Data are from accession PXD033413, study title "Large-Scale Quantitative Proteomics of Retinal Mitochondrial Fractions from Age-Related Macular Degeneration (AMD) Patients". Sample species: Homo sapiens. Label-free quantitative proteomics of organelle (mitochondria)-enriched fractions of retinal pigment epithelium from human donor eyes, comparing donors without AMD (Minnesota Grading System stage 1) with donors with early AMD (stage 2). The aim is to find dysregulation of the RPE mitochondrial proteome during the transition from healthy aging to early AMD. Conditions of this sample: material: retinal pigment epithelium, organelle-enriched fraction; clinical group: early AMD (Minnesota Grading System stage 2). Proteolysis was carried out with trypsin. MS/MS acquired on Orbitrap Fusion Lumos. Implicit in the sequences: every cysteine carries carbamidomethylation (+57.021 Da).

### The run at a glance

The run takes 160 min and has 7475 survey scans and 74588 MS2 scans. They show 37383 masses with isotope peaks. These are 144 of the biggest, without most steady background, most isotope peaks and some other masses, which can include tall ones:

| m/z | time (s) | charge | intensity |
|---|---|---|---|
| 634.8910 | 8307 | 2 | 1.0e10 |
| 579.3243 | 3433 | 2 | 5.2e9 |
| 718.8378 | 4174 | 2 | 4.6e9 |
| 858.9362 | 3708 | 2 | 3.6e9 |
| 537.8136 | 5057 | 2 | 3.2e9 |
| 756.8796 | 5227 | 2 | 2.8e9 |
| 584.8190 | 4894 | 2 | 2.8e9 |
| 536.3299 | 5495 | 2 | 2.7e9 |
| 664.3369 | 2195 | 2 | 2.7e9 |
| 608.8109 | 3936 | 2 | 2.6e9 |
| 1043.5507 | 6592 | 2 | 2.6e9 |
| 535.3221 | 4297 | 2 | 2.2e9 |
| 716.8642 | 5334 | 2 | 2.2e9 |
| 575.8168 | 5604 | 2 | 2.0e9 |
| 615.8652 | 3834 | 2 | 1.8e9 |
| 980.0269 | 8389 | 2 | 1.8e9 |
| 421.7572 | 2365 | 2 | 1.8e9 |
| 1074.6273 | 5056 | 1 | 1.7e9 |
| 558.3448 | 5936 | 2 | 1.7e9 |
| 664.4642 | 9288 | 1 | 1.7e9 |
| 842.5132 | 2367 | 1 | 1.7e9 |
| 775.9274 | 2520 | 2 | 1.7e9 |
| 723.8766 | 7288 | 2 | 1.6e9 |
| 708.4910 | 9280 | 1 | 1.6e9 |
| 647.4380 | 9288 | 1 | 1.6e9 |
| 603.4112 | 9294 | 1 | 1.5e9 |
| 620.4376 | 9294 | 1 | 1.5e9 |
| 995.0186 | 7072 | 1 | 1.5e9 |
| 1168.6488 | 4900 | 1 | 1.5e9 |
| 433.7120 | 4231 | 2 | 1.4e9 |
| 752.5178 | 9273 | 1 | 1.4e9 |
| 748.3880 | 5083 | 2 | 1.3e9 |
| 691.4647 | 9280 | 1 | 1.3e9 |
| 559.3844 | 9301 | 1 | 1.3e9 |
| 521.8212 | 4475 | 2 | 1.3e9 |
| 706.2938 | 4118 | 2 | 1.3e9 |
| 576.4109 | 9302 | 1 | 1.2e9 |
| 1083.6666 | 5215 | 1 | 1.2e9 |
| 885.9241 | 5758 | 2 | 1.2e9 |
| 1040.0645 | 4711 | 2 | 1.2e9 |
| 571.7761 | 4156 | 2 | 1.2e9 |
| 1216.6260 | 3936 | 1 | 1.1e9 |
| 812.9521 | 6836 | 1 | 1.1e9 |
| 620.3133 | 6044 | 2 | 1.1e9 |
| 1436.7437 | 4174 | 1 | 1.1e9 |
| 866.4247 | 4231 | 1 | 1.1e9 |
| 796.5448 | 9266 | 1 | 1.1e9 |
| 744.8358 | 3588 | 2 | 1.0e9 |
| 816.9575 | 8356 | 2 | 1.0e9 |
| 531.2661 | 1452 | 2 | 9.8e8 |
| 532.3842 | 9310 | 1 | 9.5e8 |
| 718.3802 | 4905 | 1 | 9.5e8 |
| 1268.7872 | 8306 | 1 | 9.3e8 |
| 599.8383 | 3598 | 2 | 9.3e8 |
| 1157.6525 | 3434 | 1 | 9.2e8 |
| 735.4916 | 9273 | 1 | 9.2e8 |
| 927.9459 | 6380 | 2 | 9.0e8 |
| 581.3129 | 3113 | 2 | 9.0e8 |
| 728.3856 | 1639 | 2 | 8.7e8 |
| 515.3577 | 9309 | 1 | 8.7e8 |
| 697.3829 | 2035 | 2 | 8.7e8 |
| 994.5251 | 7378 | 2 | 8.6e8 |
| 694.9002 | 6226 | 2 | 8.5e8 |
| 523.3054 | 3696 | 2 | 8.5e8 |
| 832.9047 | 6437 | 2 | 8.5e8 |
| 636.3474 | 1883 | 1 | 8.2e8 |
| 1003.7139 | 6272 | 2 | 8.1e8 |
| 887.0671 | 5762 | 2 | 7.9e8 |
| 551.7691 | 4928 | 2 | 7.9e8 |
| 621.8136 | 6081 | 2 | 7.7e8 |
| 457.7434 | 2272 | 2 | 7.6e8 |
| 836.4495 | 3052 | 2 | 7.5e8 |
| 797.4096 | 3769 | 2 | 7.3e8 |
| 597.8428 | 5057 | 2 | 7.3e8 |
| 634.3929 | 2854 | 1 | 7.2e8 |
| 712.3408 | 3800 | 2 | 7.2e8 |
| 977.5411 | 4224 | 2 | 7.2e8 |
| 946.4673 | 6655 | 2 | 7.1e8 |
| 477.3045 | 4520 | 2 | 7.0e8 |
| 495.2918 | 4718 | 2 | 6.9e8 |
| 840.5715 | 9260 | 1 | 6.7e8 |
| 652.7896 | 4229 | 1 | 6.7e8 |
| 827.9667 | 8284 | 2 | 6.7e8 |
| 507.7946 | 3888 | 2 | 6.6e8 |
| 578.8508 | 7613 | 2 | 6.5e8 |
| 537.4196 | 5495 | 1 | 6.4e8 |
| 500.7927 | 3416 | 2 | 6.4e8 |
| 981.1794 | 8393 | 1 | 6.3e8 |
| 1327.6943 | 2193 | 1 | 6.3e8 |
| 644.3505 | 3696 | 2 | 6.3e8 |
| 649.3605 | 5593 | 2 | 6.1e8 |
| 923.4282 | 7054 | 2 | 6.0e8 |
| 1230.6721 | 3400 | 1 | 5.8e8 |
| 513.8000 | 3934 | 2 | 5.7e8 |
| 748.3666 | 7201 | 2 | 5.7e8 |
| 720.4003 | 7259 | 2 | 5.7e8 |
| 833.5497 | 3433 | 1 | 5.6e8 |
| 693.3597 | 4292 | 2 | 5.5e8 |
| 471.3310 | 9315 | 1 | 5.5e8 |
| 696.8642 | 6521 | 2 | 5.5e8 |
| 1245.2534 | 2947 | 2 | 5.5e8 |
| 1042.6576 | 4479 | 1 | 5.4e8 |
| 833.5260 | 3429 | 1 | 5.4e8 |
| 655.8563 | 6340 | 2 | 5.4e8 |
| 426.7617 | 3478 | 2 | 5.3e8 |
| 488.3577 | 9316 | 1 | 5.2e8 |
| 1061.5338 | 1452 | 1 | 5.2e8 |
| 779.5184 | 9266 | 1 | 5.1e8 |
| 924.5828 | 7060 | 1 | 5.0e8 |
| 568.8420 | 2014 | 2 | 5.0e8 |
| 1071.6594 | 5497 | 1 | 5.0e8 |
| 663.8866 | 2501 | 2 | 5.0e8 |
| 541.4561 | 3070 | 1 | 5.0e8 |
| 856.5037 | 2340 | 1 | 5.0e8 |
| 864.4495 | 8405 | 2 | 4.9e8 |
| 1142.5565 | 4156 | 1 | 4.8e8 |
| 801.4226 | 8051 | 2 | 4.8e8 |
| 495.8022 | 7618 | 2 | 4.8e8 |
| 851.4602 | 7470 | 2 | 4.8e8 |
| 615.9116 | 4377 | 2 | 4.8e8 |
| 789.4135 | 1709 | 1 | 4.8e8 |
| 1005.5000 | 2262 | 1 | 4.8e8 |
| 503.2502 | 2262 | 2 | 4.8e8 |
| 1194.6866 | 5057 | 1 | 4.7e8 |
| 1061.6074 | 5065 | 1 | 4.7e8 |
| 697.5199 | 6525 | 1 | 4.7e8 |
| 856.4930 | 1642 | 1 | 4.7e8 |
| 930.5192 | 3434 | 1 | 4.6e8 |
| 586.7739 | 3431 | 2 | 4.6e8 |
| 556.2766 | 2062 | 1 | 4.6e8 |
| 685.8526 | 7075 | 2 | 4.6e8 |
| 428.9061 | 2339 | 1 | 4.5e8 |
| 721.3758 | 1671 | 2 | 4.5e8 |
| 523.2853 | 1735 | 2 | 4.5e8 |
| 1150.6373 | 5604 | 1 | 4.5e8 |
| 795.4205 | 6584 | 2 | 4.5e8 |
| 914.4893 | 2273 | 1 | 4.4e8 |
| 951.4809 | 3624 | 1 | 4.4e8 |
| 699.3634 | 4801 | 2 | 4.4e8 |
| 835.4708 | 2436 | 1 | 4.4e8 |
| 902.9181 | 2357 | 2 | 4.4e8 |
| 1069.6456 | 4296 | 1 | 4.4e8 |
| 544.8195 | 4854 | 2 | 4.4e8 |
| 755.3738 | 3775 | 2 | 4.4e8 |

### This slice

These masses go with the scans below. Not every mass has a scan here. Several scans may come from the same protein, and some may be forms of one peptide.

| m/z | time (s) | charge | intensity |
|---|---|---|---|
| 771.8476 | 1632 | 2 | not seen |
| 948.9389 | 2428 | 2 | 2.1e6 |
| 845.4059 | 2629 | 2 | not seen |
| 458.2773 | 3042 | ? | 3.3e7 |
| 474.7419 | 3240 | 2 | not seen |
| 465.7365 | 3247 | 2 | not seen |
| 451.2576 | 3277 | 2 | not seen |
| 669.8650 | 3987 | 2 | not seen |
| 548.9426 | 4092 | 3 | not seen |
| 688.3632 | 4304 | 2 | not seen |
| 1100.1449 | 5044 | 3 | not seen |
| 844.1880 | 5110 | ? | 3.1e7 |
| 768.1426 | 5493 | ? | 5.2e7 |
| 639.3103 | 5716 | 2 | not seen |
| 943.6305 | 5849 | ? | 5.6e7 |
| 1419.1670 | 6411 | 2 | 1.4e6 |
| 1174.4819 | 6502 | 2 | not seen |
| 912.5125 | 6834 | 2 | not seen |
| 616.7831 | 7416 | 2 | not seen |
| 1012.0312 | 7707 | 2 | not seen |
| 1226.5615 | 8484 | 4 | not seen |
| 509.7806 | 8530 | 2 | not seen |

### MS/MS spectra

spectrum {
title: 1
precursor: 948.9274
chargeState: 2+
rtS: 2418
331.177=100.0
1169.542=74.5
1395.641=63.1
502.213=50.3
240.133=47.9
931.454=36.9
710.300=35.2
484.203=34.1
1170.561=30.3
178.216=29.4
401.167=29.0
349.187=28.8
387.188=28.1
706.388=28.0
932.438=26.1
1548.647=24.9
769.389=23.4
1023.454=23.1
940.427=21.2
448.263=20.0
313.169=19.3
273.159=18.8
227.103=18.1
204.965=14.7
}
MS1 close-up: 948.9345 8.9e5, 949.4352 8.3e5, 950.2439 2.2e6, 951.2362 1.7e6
Putative peptide: EKEDPEPSTDGTYVW[+15.9949]K
Est. probability: 40%
Could also be: -
Protein: Prenylcysteine oxidase 1 (PCYOX1, Q9UHG3), if the peptide is right
Peak annotations: 349.187 -> y2+, 448.263 -> y3+, 769.389 -> y6+, 1169.542 -> y10+, 1395.641 -> y12+, 387.188 -> b3+, 502.213 -> b4+, 1548.647 -> b14+, 331.177 -> y2-H2O+, 240.133 -> b2-H2O+, 484.203 -> b4-H2O+, 710.300 -> b6-H2O+, 940.427 -> precursor-NH3++, 227.103 -> PE internal, 401.167 -> PSTD internal

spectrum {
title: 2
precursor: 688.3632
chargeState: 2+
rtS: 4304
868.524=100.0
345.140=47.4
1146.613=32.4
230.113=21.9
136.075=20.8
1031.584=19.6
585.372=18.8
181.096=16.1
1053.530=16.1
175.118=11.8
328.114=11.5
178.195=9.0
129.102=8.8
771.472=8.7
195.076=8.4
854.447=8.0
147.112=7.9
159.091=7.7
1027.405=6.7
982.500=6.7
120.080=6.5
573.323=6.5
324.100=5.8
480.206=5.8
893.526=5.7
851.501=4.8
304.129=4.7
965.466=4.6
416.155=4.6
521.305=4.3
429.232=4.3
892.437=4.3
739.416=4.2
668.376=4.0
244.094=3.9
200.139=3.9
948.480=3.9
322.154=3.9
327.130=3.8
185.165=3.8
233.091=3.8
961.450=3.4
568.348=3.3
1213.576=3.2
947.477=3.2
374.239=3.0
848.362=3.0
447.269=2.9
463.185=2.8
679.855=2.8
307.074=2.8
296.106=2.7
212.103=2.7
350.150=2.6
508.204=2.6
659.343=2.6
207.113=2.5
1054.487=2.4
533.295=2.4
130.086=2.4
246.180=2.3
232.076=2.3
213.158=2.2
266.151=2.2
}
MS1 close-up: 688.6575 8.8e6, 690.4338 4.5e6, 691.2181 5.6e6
Putative peptide: TQDYPSVPTLVR
Est. probability: 99%
Could also be: -
Protein: Integrin beta-4 (ITGB4, P16144)
Peak annotations: 175.118 -> y1+, 585.372 -> y5+, 771.472 -> y7+, 868.524 -> y8+, 1031.584 -> y9+, 1146.613 -> y10+, 230.113 -> b2+, 345.140 -> b3+, 508.204 -> b4+, 568.348 -> y5-NH3+, 851.501 -> y8-NH3+, 212.103 -> b2-H2O+, 327.130 -> b3-H2O+, 328.114 -> b3-NH3+, 480.206 -> a4+, 679.855 -> precursor-NH3++, 185.165 -> LV-CO internal, 213.158 -> LV internal, 244.094 -> QD internal, 463.185 -> DYPS internal, 136.075 -> imm Y

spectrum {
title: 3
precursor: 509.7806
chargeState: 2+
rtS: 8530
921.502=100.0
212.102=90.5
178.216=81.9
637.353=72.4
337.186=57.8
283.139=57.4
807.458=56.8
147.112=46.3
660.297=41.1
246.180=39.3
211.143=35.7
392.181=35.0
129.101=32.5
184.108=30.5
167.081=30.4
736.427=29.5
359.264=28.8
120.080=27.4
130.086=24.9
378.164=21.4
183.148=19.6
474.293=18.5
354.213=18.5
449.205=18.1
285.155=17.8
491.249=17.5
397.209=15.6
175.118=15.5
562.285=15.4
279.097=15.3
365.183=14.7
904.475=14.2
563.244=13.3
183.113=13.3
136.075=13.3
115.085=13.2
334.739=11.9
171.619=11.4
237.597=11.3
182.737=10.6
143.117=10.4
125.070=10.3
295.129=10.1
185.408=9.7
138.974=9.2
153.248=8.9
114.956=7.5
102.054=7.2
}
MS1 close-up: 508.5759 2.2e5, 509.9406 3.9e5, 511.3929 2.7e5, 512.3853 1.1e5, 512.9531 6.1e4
Putative peptide: PNAVYDIVK
Est. probability: 99%
Could also be: -
Protein: Erlin-2 (ERLIN2, O94905)
Peak annotations: 147.112 -> y1+, 246.180 -> y2+, 359.264 -> y3+, 474.293 -> y4+, 637.353 -> y5+, 736.427 -> y6+, 807.458 -> y7+, 921.502 -> y8+, 212.102 -> b2+, 283.139 -> b3+, 660.297 -> b6+, 129.101 -> y1-H2O+, 130.086 -> y1-NH3+, 904.475 -> y8-NH3+, 365.183 -> b4-NH3+, 184.108 -> a2+, 279.097 -> YD internal, 285.155 -> NAV internal, 378.164 -> VYD internal, 392.181 -> YDI internal, 449.205 -> AVYD internal, 491.249 -> VYDI internal, 136.075 -> imm Y

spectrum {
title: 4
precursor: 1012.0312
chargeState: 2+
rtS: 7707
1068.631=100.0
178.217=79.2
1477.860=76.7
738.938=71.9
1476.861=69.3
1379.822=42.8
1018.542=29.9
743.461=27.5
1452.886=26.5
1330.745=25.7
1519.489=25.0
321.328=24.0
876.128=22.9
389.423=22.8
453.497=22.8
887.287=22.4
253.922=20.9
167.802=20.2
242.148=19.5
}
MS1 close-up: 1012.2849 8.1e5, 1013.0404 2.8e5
Putative peptide: ESSDQPPTIPVEILQLEK
Est. probability: 60%
Could also be: -
Protein: Glutathione S-transferase C-terminal domain-containing protein (GSTCD, Q8NEC7), if the peptide is right
Peak annotations: 743.461 -> y6+, 1068.631 -> y9+, 1379.822 -> y12+, 1476.861 -> y13+, 738.938 -> y13++, 242.148 -> LQ internal, 1477.860 -> y13+ isotope

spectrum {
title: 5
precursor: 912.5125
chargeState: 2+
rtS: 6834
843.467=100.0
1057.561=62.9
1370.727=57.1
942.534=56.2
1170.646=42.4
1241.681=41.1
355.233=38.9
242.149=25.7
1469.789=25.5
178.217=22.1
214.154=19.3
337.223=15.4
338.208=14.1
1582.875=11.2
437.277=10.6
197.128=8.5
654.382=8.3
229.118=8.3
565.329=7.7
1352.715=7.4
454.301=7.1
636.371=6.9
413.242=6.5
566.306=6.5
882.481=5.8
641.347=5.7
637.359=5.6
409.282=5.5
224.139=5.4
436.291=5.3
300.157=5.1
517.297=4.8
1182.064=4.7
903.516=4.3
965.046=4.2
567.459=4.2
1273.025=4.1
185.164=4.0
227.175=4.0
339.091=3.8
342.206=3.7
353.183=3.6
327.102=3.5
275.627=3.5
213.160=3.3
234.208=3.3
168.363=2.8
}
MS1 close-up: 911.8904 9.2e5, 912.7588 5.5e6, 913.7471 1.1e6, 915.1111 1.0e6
Putative peptide: QLLVEAIDVPAGTATLGR
Est. probability: 90%
Could also be: -
Protein: Integrin beta-4 (ITGB4, P16144)
Peak annotations: 843.467 -> y9+, 942.534 -> y10+, 1057.561 -> y11+, 1170.646 -> y12+, 1241.681 -> y13+, 1370.727 -> y14+, 1469.789 -> y15+, 1582.875 -> y16+, 242.149 -> b2+, 355.233 -> b3+, 454.301 -> b4+, 654.382 -> b6+, 1352.715 -> y14-H2O+, 224.139 -> b2-H2O+, 337.223 -> b3-H2O+, 338.208 -> b3-NH3+, 436.291 -> b4-H2O+, 437.277 -> b4-NH3+, 565.329 -> b5-H2O+, 636.371 -> b6-H2O+, 637.359 -> b6-NH3+, 214.154 -> a2+, 185.164 -> LV-CO internal, 197.128 -> VP internal, 213.160 -> LV internal, 227.175 -> LL internal, 229.118 -> VE internal, 300.157 -> VEA internal, 413.242 -> LVEA internal

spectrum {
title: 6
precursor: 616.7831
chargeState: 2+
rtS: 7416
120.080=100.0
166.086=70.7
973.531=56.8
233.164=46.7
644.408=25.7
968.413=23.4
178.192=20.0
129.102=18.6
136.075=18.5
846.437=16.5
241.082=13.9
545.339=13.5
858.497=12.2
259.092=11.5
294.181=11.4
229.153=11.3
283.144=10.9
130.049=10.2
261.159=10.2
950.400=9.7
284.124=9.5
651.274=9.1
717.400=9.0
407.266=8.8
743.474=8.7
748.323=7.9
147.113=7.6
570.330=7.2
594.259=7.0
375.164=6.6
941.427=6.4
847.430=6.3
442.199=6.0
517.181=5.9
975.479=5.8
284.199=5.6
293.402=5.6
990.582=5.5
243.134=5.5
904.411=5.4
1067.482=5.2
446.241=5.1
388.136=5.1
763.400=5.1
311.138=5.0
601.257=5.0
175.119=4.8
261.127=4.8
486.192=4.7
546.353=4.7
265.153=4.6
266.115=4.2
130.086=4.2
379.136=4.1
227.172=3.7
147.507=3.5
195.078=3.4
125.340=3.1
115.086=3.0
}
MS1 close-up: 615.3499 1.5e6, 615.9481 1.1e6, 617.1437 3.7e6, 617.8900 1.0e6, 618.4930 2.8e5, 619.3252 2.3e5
Putative peptide: FYGPEGPYGVF
Est. probability: 99%
Could also be: -
Protein: Membrane-associated progesterone receptor component 1 (PGRMC1, O00264)
Peak annotations: 166.086 -> y1+, 265.153 -> y2+, 311.138 -> b2+, 594.259 -> b5+, 651.274 -> b6+, 748.323 -> b7+, 968.413 -> b9+, 1067.482 -> b10+, 904.411 -> y9-H2O+, 950.400 -> b9-H2O+, 283.144 -> a2+, 266.115 -> GPE-H2O internal, 284.124 -> GPE internal, 375.164 -> GPYG internal, 601.257 -> PEGPYG internal, 120.080 -> imm F, 136.075 -> imm Y

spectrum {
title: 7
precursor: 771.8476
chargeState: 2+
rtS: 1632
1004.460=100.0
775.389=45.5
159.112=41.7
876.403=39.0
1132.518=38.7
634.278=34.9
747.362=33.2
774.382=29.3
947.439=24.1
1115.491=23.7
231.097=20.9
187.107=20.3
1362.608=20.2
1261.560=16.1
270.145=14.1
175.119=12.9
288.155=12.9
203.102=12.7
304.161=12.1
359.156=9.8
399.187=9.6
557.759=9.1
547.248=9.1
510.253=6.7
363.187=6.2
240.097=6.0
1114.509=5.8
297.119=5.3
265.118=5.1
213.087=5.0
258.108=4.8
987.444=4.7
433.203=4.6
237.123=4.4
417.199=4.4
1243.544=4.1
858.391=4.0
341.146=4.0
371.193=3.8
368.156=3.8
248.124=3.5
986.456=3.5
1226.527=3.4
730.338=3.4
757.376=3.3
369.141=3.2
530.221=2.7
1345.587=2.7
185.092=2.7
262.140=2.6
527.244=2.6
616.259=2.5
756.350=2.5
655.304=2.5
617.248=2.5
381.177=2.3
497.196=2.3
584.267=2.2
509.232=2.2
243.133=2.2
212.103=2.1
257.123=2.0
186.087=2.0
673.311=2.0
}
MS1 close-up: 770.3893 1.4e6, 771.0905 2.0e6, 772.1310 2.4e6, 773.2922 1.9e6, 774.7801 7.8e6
Putative peptide: [+42.0106]-SQGPPTGESSEPEAK
Est. probability: 90%
Could also be: -
Protein: Nonsense-mediated mRNA decay factor SMG5 (SMG5, Q9UPR3)
Peak annotations: 747.362 -> y7+, 876.403 -> y8+, 258.108 -> b2+, 509.232 -> b5+, 730.338 -> y7-NH3+, 858.391 -> y8-H2O+, 1114.509 -> y11-NH3+, 557.759 -> y11-NH3++, 240.097 -> b2-H2O+, 297.119 -> b3-H2O+

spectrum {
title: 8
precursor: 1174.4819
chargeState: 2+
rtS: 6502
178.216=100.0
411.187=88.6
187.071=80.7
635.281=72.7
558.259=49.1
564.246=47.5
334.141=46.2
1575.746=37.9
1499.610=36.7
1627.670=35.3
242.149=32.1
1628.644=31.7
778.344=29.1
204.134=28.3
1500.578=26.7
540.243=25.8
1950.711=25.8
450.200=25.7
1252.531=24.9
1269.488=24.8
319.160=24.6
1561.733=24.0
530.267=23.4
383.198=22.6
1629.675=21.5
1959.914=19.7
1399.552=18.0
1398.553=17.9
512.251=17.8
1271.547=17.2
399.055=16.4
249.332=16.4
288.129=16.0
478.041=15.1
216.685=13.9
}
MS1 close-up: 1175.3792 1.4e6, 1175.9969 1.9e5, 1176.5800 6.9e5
Putative peptide: [-17.0265]-QIGEFYGATECNCSIANMDGK
Est. probability: 99%
Could also be: -
Protein: Long-chain fatty acid transport protein 1 (SLC27A1, Q6PCB7)
Peak annotations: 204.134 -> y2+, 319.160 -> y3+, 450.200 -> y4+, 564.246 -> y5+, 635.281 -> y6+, 1269.488 -> y11+, 1398.553 -> y12+, 1499.610 -> y13+, 1627.670 -> y15+, 411.187 -> b4+, 558.259 -> b5+, 778.344 -> b7+, 540.243 -> b5-H2O+, 187.071 -> GE internal, 334.141 -> GEF internal, 1399.552 -> y12+ isotope

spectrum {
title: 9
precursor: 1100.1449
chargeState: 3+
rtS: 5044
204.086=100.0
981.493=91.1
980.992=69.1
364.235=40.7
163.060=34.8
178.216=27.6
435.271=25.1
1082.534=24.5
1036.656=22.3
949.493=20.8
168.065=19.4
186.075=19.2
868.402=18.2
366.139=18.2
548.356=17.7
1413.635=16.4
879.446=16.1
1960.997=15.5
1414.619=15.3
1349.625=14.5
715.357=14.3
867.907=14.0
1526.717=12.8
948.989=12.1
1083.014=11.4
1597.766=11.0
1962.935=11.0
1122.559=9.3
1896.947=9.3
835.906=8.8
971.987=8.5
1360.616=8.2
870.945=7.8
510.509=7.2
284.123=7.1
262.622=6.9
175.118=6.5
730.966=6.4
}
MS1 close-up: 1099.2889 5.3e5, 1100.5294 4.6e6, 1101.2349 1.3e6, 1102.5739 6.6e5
Putative peptide: LLHALGGDDFLGM[+15.9949]LN[+1540.5285]R
Est. probability: 90%
Could also be: -
Protein: Prenylcysteine oxidase 1 (PCYOX1, Q9UHG3)
Peak annotations: 175.118 -> y1+, 981.493 -> y8+, 364.235 -> b3+, 435.271 -> b4+, 548.356 -> b5+, 168.065 -> ox HexNAc-2H2O, 186.075 -> ox HexNAc-H2O, 204.086 -> ox HexNAc, 366.139 -> ox HexHexNAc, 879.446 -> Y0++, 980.992 -> Y1++, 1082.534 -> Y2++, 1960.997 -> Y1+

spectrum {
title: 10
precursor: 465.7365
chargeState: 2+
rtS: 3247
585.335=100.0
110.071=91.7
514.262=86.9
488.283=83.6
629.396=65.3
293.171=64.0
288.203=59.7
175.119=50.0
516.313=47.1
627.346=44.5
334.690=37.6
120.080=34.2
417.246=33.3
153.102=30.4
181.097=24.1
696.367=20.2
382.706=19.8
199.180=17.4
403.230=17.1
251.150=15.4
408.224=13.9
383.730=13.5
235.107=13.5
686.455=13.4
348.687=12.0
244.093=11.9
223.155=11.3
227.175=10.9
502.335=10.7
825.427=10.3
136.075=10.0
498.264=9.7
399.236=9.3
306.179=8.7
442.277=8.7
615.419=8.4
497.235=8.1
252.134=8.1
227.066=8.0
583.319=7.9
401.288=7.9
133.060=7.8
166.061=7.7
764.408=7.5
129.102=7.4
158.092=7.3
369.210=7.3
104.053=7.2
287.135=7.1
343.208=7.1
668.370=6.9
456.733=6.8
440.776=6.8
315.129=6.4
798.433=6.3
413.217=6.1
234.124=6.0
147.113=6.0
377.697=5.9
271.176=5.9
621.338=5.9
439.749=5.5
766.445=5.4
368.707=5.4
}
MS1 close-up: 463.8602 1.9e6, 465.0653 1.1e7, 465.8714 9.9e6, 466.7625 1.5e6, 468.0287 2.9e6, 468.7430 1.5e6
Putative peptide: DFT[-18.0106]PAELR
Est. probability: 90%
Could also be: -
Protein: Membrane-associated progesterone receptor component 1 (PGRMC1, O00264)
Peak annotations: 175.119 -> y1+, 288.203 -> y2+, 417.246 -> y3+, 488.283 -> y4+, 585.335 -> y5+, 293.171 -> y5++, 668.370 -> y6+, 334.690 -> y6++, 408.224 -> y7++, 158.092 -> y1-NH3+, 271.176 -> y2-NH3+, 399.236 -> y3-H2O+, 235.107 -> a2+, 456.733 -> precursor-H2O++, 153.102 -> T[-18.0106]P-CO internal, 181.097 -> T[-18.0106]P internal, 234.124 -> T[-18.0106]PA-H2O internal, 252.134 -> T[-18.0106]PA internal, 120.080 -> imm F

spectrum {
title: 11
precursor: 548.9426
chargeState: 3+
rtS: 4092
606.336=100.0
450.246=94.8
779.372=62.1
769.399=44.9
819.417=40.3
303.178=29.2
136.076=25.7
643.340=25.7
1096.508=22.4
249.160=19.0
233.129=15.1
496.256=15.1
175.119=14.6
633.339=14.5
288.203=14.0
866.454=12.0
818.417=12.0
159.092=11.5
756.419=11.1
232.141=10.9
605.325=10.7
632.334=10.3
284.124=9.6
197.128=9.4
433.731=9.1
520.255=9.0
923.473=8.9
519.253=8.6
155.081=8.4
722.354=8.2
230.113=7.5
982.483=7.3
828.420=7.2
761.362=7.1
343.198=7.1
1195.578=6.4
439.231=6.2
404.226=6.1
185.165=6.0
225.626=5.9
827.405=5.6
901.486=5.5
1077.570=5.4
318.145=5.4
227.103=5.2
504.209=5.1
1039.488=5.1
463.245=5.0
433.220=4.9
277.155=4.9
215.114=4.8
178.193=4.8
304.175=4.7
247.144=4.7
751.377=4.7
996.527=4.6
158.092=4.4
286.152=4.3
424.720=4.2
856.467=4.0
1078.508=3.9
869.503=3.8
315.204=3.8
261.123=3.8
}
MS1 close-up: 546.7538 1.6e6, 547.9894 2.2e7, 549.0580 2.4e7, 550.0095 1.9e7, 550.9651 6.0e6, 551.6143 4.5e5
Putative peptide: KFYGPEGPYGVFAGR
Est. probability: 99%
Could also be: -
Protein: Membrane-associated progesterone receptor component 1 (PGRMC1, O00264)
Peak annotations: 175.119 -> y1+, 232.141 -> y2+, 303.178 -> y3+, 450.246 -> y4+, 225.626 -> y4++, 606.336 -> y6+, 769.399 -> y7+, 866.454 -> y8+, 433.731 -> y8++, 923.473 -> y9+, 439.231 -> b3+, 496.256 -> b4+, 722.354 -> b6+, 779.372 -> b7+, 1039.488 -> b9+, 1096.508 -> b10+, 1195.578 -> b11+, 158.092 -> y1-NH3+, 215.114 -> y2-NH3+, 286.152 -> y3-NH3+, 433.220 -> y4-NH3+, 761.362 -> b7-H2O+, 1078.508 -> b10-H2O+, 751.377 -> a7+, 155.081 -> GP internal, 227.103 -> PE internal, 233.129 -> PY-CO internal, 247.144 -> VF internal, 261.123 -> PY internal, 284.124 -> GPE internal, 318.145 -> YGP internal, 136.076 -> imm Y

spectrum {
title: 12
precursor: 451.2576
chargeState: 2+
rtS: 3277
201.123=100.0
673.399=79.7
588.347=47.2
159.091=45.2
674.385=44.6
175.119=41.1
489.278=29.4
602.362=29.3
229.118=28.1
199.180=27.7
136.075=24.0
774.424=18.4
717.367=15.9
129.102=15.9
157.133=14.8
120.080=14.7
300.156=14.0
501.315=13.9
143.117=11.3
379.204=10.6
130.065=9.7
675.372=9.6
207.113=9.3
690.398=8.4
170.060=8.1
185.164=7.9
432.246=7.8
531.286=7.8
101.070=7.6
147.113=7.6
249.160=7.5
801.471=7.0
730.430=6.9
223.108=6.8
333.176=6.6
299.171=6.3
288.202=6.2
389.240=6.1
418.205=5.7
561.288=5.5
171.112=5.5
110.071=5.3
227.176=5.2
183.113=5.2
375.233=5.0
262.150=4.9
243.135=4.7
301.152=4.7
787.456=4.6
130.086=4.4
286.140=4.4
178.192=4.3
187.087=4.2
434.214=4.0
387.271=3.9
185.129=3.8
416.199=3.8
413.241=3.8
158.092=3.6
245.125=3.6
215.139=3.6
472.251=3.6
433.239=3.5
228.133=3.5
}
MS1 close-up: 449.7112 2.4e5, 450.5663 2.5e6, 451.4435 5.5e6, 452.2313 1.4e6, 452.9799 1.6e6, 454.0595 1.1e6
Putative peptide: DIAINISR
Est. probability: 99%
Could also be: -
Protein: Biogenesis of lysosome-related organelles complex 1 subunit 2 (BLOC1S2, Q6QNY1)
Peak annotations: 175.119 -> y1+, 262.150 -> y2+, 375.233 -> y3+, 489.278 -> y4+, 602.362 -> y5+, 673.399 -> y6+, 229.118 -> b2+, 300.156 -> b3+, 413.241 -> b4+, 158.092 -> y1-NH3+, 245.125 -> y2-NH3+, 472.251 -> y4-NH3+, 201.123 -> a2+, 299.171 -> AIN internal

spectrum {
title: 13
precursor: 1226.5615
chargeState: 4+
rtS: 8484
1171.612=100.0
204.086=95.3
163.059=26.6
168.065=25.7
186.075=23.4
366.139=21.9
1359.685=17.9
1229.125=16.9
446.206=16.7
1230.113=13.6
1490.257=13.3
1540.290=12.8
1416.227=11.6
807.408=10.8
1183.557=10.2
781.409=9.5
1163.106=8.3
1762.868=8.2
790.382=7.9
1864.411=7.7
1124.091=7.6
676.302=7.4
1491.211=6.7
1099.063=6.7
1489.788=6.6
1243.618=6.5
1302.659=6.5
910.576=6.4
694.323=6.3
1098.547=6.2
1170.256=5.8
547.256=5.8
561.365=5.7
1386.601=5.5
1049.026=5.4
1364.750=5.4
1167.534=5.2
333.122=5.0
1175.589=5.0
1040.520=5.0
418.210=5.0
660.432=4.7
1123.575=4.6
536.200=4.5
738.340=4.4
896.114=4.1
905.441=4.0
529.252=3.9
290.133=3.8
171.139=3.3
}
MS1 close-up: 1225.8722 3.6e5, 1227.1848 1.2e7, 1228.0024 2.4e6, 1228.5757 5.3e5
Putative peptide: MSN[+1378.4757]ITFLNFDPPIEEFHQYYQHIVTTLVK
Est. probability: 90%
Could also be: -
Protein: Prenylcysteine oxidase 1 (PCYOX1, Q9UHG3)
Peak annotations: 561.365 -> y5+, 660.432 -> y6+, 910.576 -> y8+, 1364.750 -> y11+, 1171.612 -> y19++, 781.409 -> y19+++, 1229.125 -> y20++, 1302.659 -> y21++, 1359.685 -> y22++, 1416.227 -> y23++, 1540.290 -> y25++, 333.122 -> b3+, 446.206 -> b4+, 547.256 -> b5+, 694.323 -> b6+, 807.408 -> b7+, 1183.557 -> b10+, 1163.106 -> y19-NH3++, 529.252 -> b5-H2O+, 790.382 -> b7-NH3+, 418.210 -> a4+, 168.065 -> ox HexNAc-2H2O, 186.075 -> ox HexNAc-H2O, 204.086 -> ox HexNAc, 366.139 -> ox HexHexNAc, 1175.589 -> Y0+++, 1762.868 -> Y0++, 1864.411 -> Y1++

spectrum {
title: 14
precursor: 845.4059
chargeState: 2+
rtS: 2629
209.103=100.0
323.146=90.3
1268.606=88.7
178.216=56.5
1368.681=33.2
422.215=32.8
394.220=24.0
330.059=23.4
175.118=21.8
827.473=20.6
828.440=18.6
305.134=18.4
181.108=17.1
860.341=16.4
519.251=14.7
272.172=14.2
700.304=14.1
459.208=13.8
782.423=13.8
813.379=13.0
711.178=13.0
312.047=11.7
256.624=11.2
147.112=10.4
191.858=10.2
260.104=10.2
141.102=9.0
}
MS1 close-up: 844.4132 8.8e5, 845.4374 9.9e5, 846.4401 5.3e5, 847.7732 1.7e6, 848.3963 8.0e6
Putative peptide: AHNVPVLVCCETYK
Est. probability: 90%
Could also be: -
Protein: Translation initiation factor eIF2B subunit delta (EIF2B4, Q9UI10)
Peak annotations: 147.112 -> y1+, 700.304 -> y5+, 860.341 -> y6+, 1268.606 -> y10+, 209.103 -> b2+, 323.146 -> b3+, 422.215 -> b4+, 305.134 -> b3-H2O+, 181.108 -> a2+, 394.220 -> a4+

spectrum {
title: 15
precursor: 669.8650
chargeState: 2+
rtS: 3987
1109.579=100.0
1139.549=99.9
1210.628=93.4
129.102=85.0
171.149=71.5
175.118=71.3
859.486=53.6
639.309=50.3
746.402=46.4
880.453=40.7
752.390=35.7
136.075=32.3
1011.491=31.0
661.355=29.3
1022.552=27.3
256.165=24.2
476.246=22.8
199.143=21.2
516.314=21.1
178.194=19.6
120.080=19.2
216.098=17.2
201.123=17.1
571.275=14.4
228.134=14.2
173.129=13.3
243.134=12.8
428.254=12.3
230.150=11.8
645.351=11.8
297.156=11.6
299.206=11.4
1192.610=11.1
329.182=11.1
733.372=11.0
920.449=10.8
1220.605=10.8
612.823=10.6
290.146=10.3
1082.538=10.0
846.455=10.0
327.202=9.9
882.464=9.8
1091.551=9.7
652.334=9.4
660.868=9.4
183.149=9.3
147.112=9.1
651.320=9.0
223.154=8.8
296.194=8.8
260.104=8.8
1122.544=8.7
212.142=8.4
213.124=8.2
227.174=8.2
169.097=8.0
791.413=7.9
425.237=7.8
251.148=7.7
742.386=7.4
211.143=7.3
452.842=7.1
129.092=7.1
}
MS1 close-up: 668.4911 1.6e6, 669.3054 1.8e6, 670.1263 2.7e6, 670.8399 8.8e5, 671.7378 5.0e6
Putative peptide: KTSYLTELIDR
Est. probability: 99%
Could also be: -
Protein: Serine/threonine-protein kinase 24 (STK24, Q9Y6E0) (or a close relative)
Peak annotations: 175.118 -> y1+, 290.146 -> y2+, 516.314 -> y4+, 645.351 -> y5+, 746.402 -> y6+, 859.486 -> y7+, 1022.552 -> y8+, 1109.579 -> y9+, 1210.628 -> y10+, 230.150 -> b2+, 1192.610 -> y10-H2O+, 212.142 -> b2-H2O+, 213.124 -> b2-NH3+, 661.355 -> precursor-NH3++, 136.075 -> imm Y
Likely interfering peptide: VVGAMQLYSVDR, charge 2, m/z 669.35; its peaks: 199.143 -> b2+, 256.165 -> b3+, 327.202 -> b4+, 476.246 -> y4+, 639.309 -> y5+, 752.390 -> y6+, 880.453 -> y7+, 1011.491 -> y8+, 1139.549 -> y10+

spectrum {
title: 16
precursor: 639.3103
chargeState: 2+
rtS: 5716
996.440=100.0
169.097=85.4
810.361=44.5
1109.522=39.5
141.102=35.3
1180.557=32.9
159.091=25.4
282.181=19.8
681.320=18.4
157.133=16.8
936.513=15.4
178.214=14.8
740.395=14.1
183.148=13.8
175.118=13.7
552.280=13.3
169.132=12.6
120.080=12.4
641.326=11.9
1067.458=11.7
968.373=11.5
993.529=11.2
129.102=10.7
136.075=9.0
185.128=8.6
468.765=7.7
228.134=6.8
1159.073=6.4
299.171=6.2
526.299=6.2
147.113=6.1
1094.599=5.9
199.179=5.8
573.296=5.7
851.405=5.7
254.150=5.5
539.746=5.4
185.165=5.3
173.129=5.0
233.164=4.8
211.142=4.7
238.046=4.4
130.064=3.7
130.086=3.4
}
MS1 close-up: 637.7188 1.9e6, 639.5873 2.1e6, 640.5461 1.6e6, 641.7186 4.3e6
Putative peptide: PAIWEEFTER
Est. probability: 99%
Could also be: -
Protein: Long-chain fatty acid transport protein 1 (SLC27A1, Q6PCB7)
Peak annotations: 175.118 -> y1+, 552.280 -> y4+, 681.320 -> y5+, 810.361 -> y6+, 996.440 -> y7+, 1109.522 -> y8+, 1180.557 -> y9+, 169.097 -> b2+, 282.181 -> b3+, 141.102 -> a2+, 157.133 -> AI-CO internal, 185.128 -> AI internal, 120.080 -> imm F, 159.091 -> imm W

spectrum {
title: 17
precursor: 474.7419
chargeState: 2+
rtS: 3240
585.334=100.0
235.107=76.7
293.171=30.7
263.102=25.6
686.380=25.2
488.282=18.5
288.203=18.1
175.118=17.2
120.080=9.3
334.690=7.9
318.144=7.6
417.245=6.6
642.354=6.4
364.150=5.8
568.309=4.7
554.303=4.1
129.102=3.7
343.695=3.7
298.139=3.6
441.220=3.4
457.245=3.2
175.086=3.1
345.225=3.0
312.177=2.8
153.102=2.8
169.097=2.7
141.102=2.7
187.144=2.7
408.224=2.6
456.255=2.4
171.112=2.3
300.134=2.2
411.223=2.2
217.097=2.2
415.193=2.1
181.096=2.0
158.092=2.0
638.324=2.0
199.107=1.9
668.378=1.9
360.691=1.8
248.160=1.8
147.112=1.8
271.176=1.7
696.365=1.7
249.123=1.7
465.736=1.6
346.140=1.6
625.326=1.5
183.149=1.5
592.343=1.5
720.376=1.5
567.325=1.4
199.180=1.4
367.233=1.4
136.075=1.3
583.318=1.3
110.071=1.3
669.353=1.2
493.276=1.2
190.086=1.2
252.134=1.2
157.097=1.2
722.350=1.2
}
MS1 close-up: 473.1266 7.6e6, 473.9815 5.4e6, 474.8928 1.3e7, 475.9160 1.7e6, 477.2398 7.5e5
Compared with scan 10, the neutral mass is about 18.01 Da heavier. The peaks in common include scan 10's y1+, y2+, y3+, y4+, y5+ and y5++. Moved by the same mass, divided by the ion's charge: scan 10's y6+ to 686.380, y6++ to 343.695.
Putative peptide: DFTPAELR
Est. probability: 99%
Could also be: -
Protein: Membrane-associated progesterone receptor component 1 (PGRMC1, O00264)
Peak annotations: 175.118 -> y1+, 288.203 -> y2+, 417.245 -> y3+, 488.282 -> y4+, 585.334 -> y5+, 293.171 -> y5++, 686.380 -> y6+, 343.695 -> y6++, 263.102 -> b2+, 364.150 -> b3+, 158.092 -> y1-NH3+, 271.176 -> y2-NH3+, 567.325 -> y5-H2O+, 568.309 -> y5-NH3+, 668.378 -> y6-H2O+, 669.353 -> y6-NH3+, 334.690 -> y6-H2O++, 408.224 -> y7-H2O++, 346.140 -> b3-H2O+, 235.107 -> a2+, 465.736 -> precursor-H2O++, 141.102 -> PA-CO internal, 169.097 -> PA internal, 171.112 -> TP-CO internal, 181.096 -> TP-H2O internal, 199.107 -> TP internal, 249.123 -> FT internal, 298.139 -> PAE internal, 411.223 -> PAEL internal, 120.080 -> imm F

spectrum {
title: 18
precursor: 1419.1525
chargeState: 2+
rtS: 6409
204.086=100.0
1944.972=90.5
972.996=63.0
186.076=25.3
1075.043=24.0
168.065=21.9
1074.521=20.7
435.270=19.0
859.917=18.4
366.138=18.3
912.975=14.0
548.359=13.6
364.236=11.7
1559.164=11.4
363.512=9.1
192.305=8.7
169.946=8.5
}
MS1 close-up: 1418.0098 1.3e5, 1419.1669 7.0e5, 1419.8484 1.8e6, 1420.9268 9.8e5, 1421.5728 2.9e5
Putative peptide: LLHALGGDDFLGMLN[+1095.3966]R
Est. probability: 90%
Could also be: -
Protein: Prenylcysteine oxidase 1 (PCYOX1, Q9UHG3)
Peak annotations: 364.236 -> b3+, 435.270 -> b4+, 548.359 -> b5+, 168.065 -> ox HexNAc-2H2O, 186.076 -> ox HexNAc-H2O, 204.086 -> ox HexNAc, 366.138 -> ox HexHexNAc, 972.996 -> Y1++, 1074.521 -> Y2++, 1944.972 -> Y1+

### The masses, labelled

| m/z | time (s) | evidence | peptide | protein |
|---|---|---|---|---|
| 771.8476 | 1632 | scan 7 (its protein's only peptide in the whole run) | [+42.0106]-SQGPPTGESSEPEAK | SMG5 (rests on one peptide) |
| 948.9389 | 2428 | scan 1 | EKEDPEPSTDGTYVW[+15.9949]K (only a guess) | PCYOX1, if the peptide is right |
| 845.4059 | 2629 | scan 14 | AHNVPVLVCCETYK | EIF2B4 |
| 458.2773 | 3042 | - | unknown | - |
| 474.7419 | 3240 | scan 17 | DFTPAELR | PGRMC1 |
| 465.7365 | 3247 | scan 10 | DFT[-18.0106]PAELR | PGRMC1 |
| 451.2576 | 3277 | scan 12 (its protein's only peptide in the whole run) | DIAINISR | BLOC1S2 (rests on one peptide) |
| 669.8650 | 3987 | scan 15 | KTSYLTELIDR | STK24 (or a close relative) |
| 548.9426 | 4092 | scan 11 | KFYGPEGPYGVFAGR | PGRMC1 |
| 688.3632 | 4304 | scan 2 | TQDYPSVPTLVR | ITGB4 |
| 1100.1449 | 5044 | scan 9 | LLHALGGDDFLGM[+15.9949]LN[+1540.5285]R | PCYOX1 |
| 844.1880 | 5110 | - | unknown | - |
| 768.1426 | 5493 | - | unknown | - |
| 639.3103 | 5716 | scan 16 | PAIWEEFTER | SLC27A1 |
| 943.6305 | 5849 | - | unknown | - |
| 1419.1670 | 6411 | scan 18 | LLHALGGDDFLGMLN[+1095.3966]R | PCYOX1 |
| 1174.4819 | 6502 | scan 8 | [-17.0265]-QIGEFYGATECNCSIANMDGK | SLC27A1 |
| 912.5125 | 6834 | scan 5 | QLLVEAIDVPAGTATLGR | ITGB4 |
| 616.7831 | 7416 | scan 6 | FYGPEGPYGVF | PGRMC1 |
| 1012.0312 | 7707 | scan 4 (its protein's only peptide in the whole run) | ESSDQPPTIPVEILQLEK (uncertain) | GSTCD, if the peptide is right (rests on one peptide) |
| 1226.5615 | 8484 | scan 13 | MSN[+1378.4757]ITFLNFDPPIEEFHQYYQHIVTTLVK | PCYOX1 |
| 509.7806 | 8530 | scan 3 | PNAVYDIVK | ERLIN2 |

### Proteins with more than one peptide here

- Scans 2 and 5: 2 peptides of Integrin beta-4 (ITGB4, P16144). These scans cover residues 301-312 and 959-976 of its 1822 residues.
- Scans 6, 10, 11 and 17: 3 peptides of Membrane-associated progesterone receptor component 1 (PGRMC1, O00264). These scans cover residues 72-79 and 105-119 of its 195 residues.
- Scans 8 and 16: 2 peptides of Long-chain fatty acid transport protein 1 (SLC27A1, Q6PCB7). These scans cover residues 368-377 and 382-402 of its 646 residues.
- Scans 9, 13 and 18: 2 peptides of Prenylcysteine oxidase 1 (PCYOX1, Q9UHG3). These scans cover residues 182-197 and 321-349 of its 505 residues. Scan 1 may belong here too.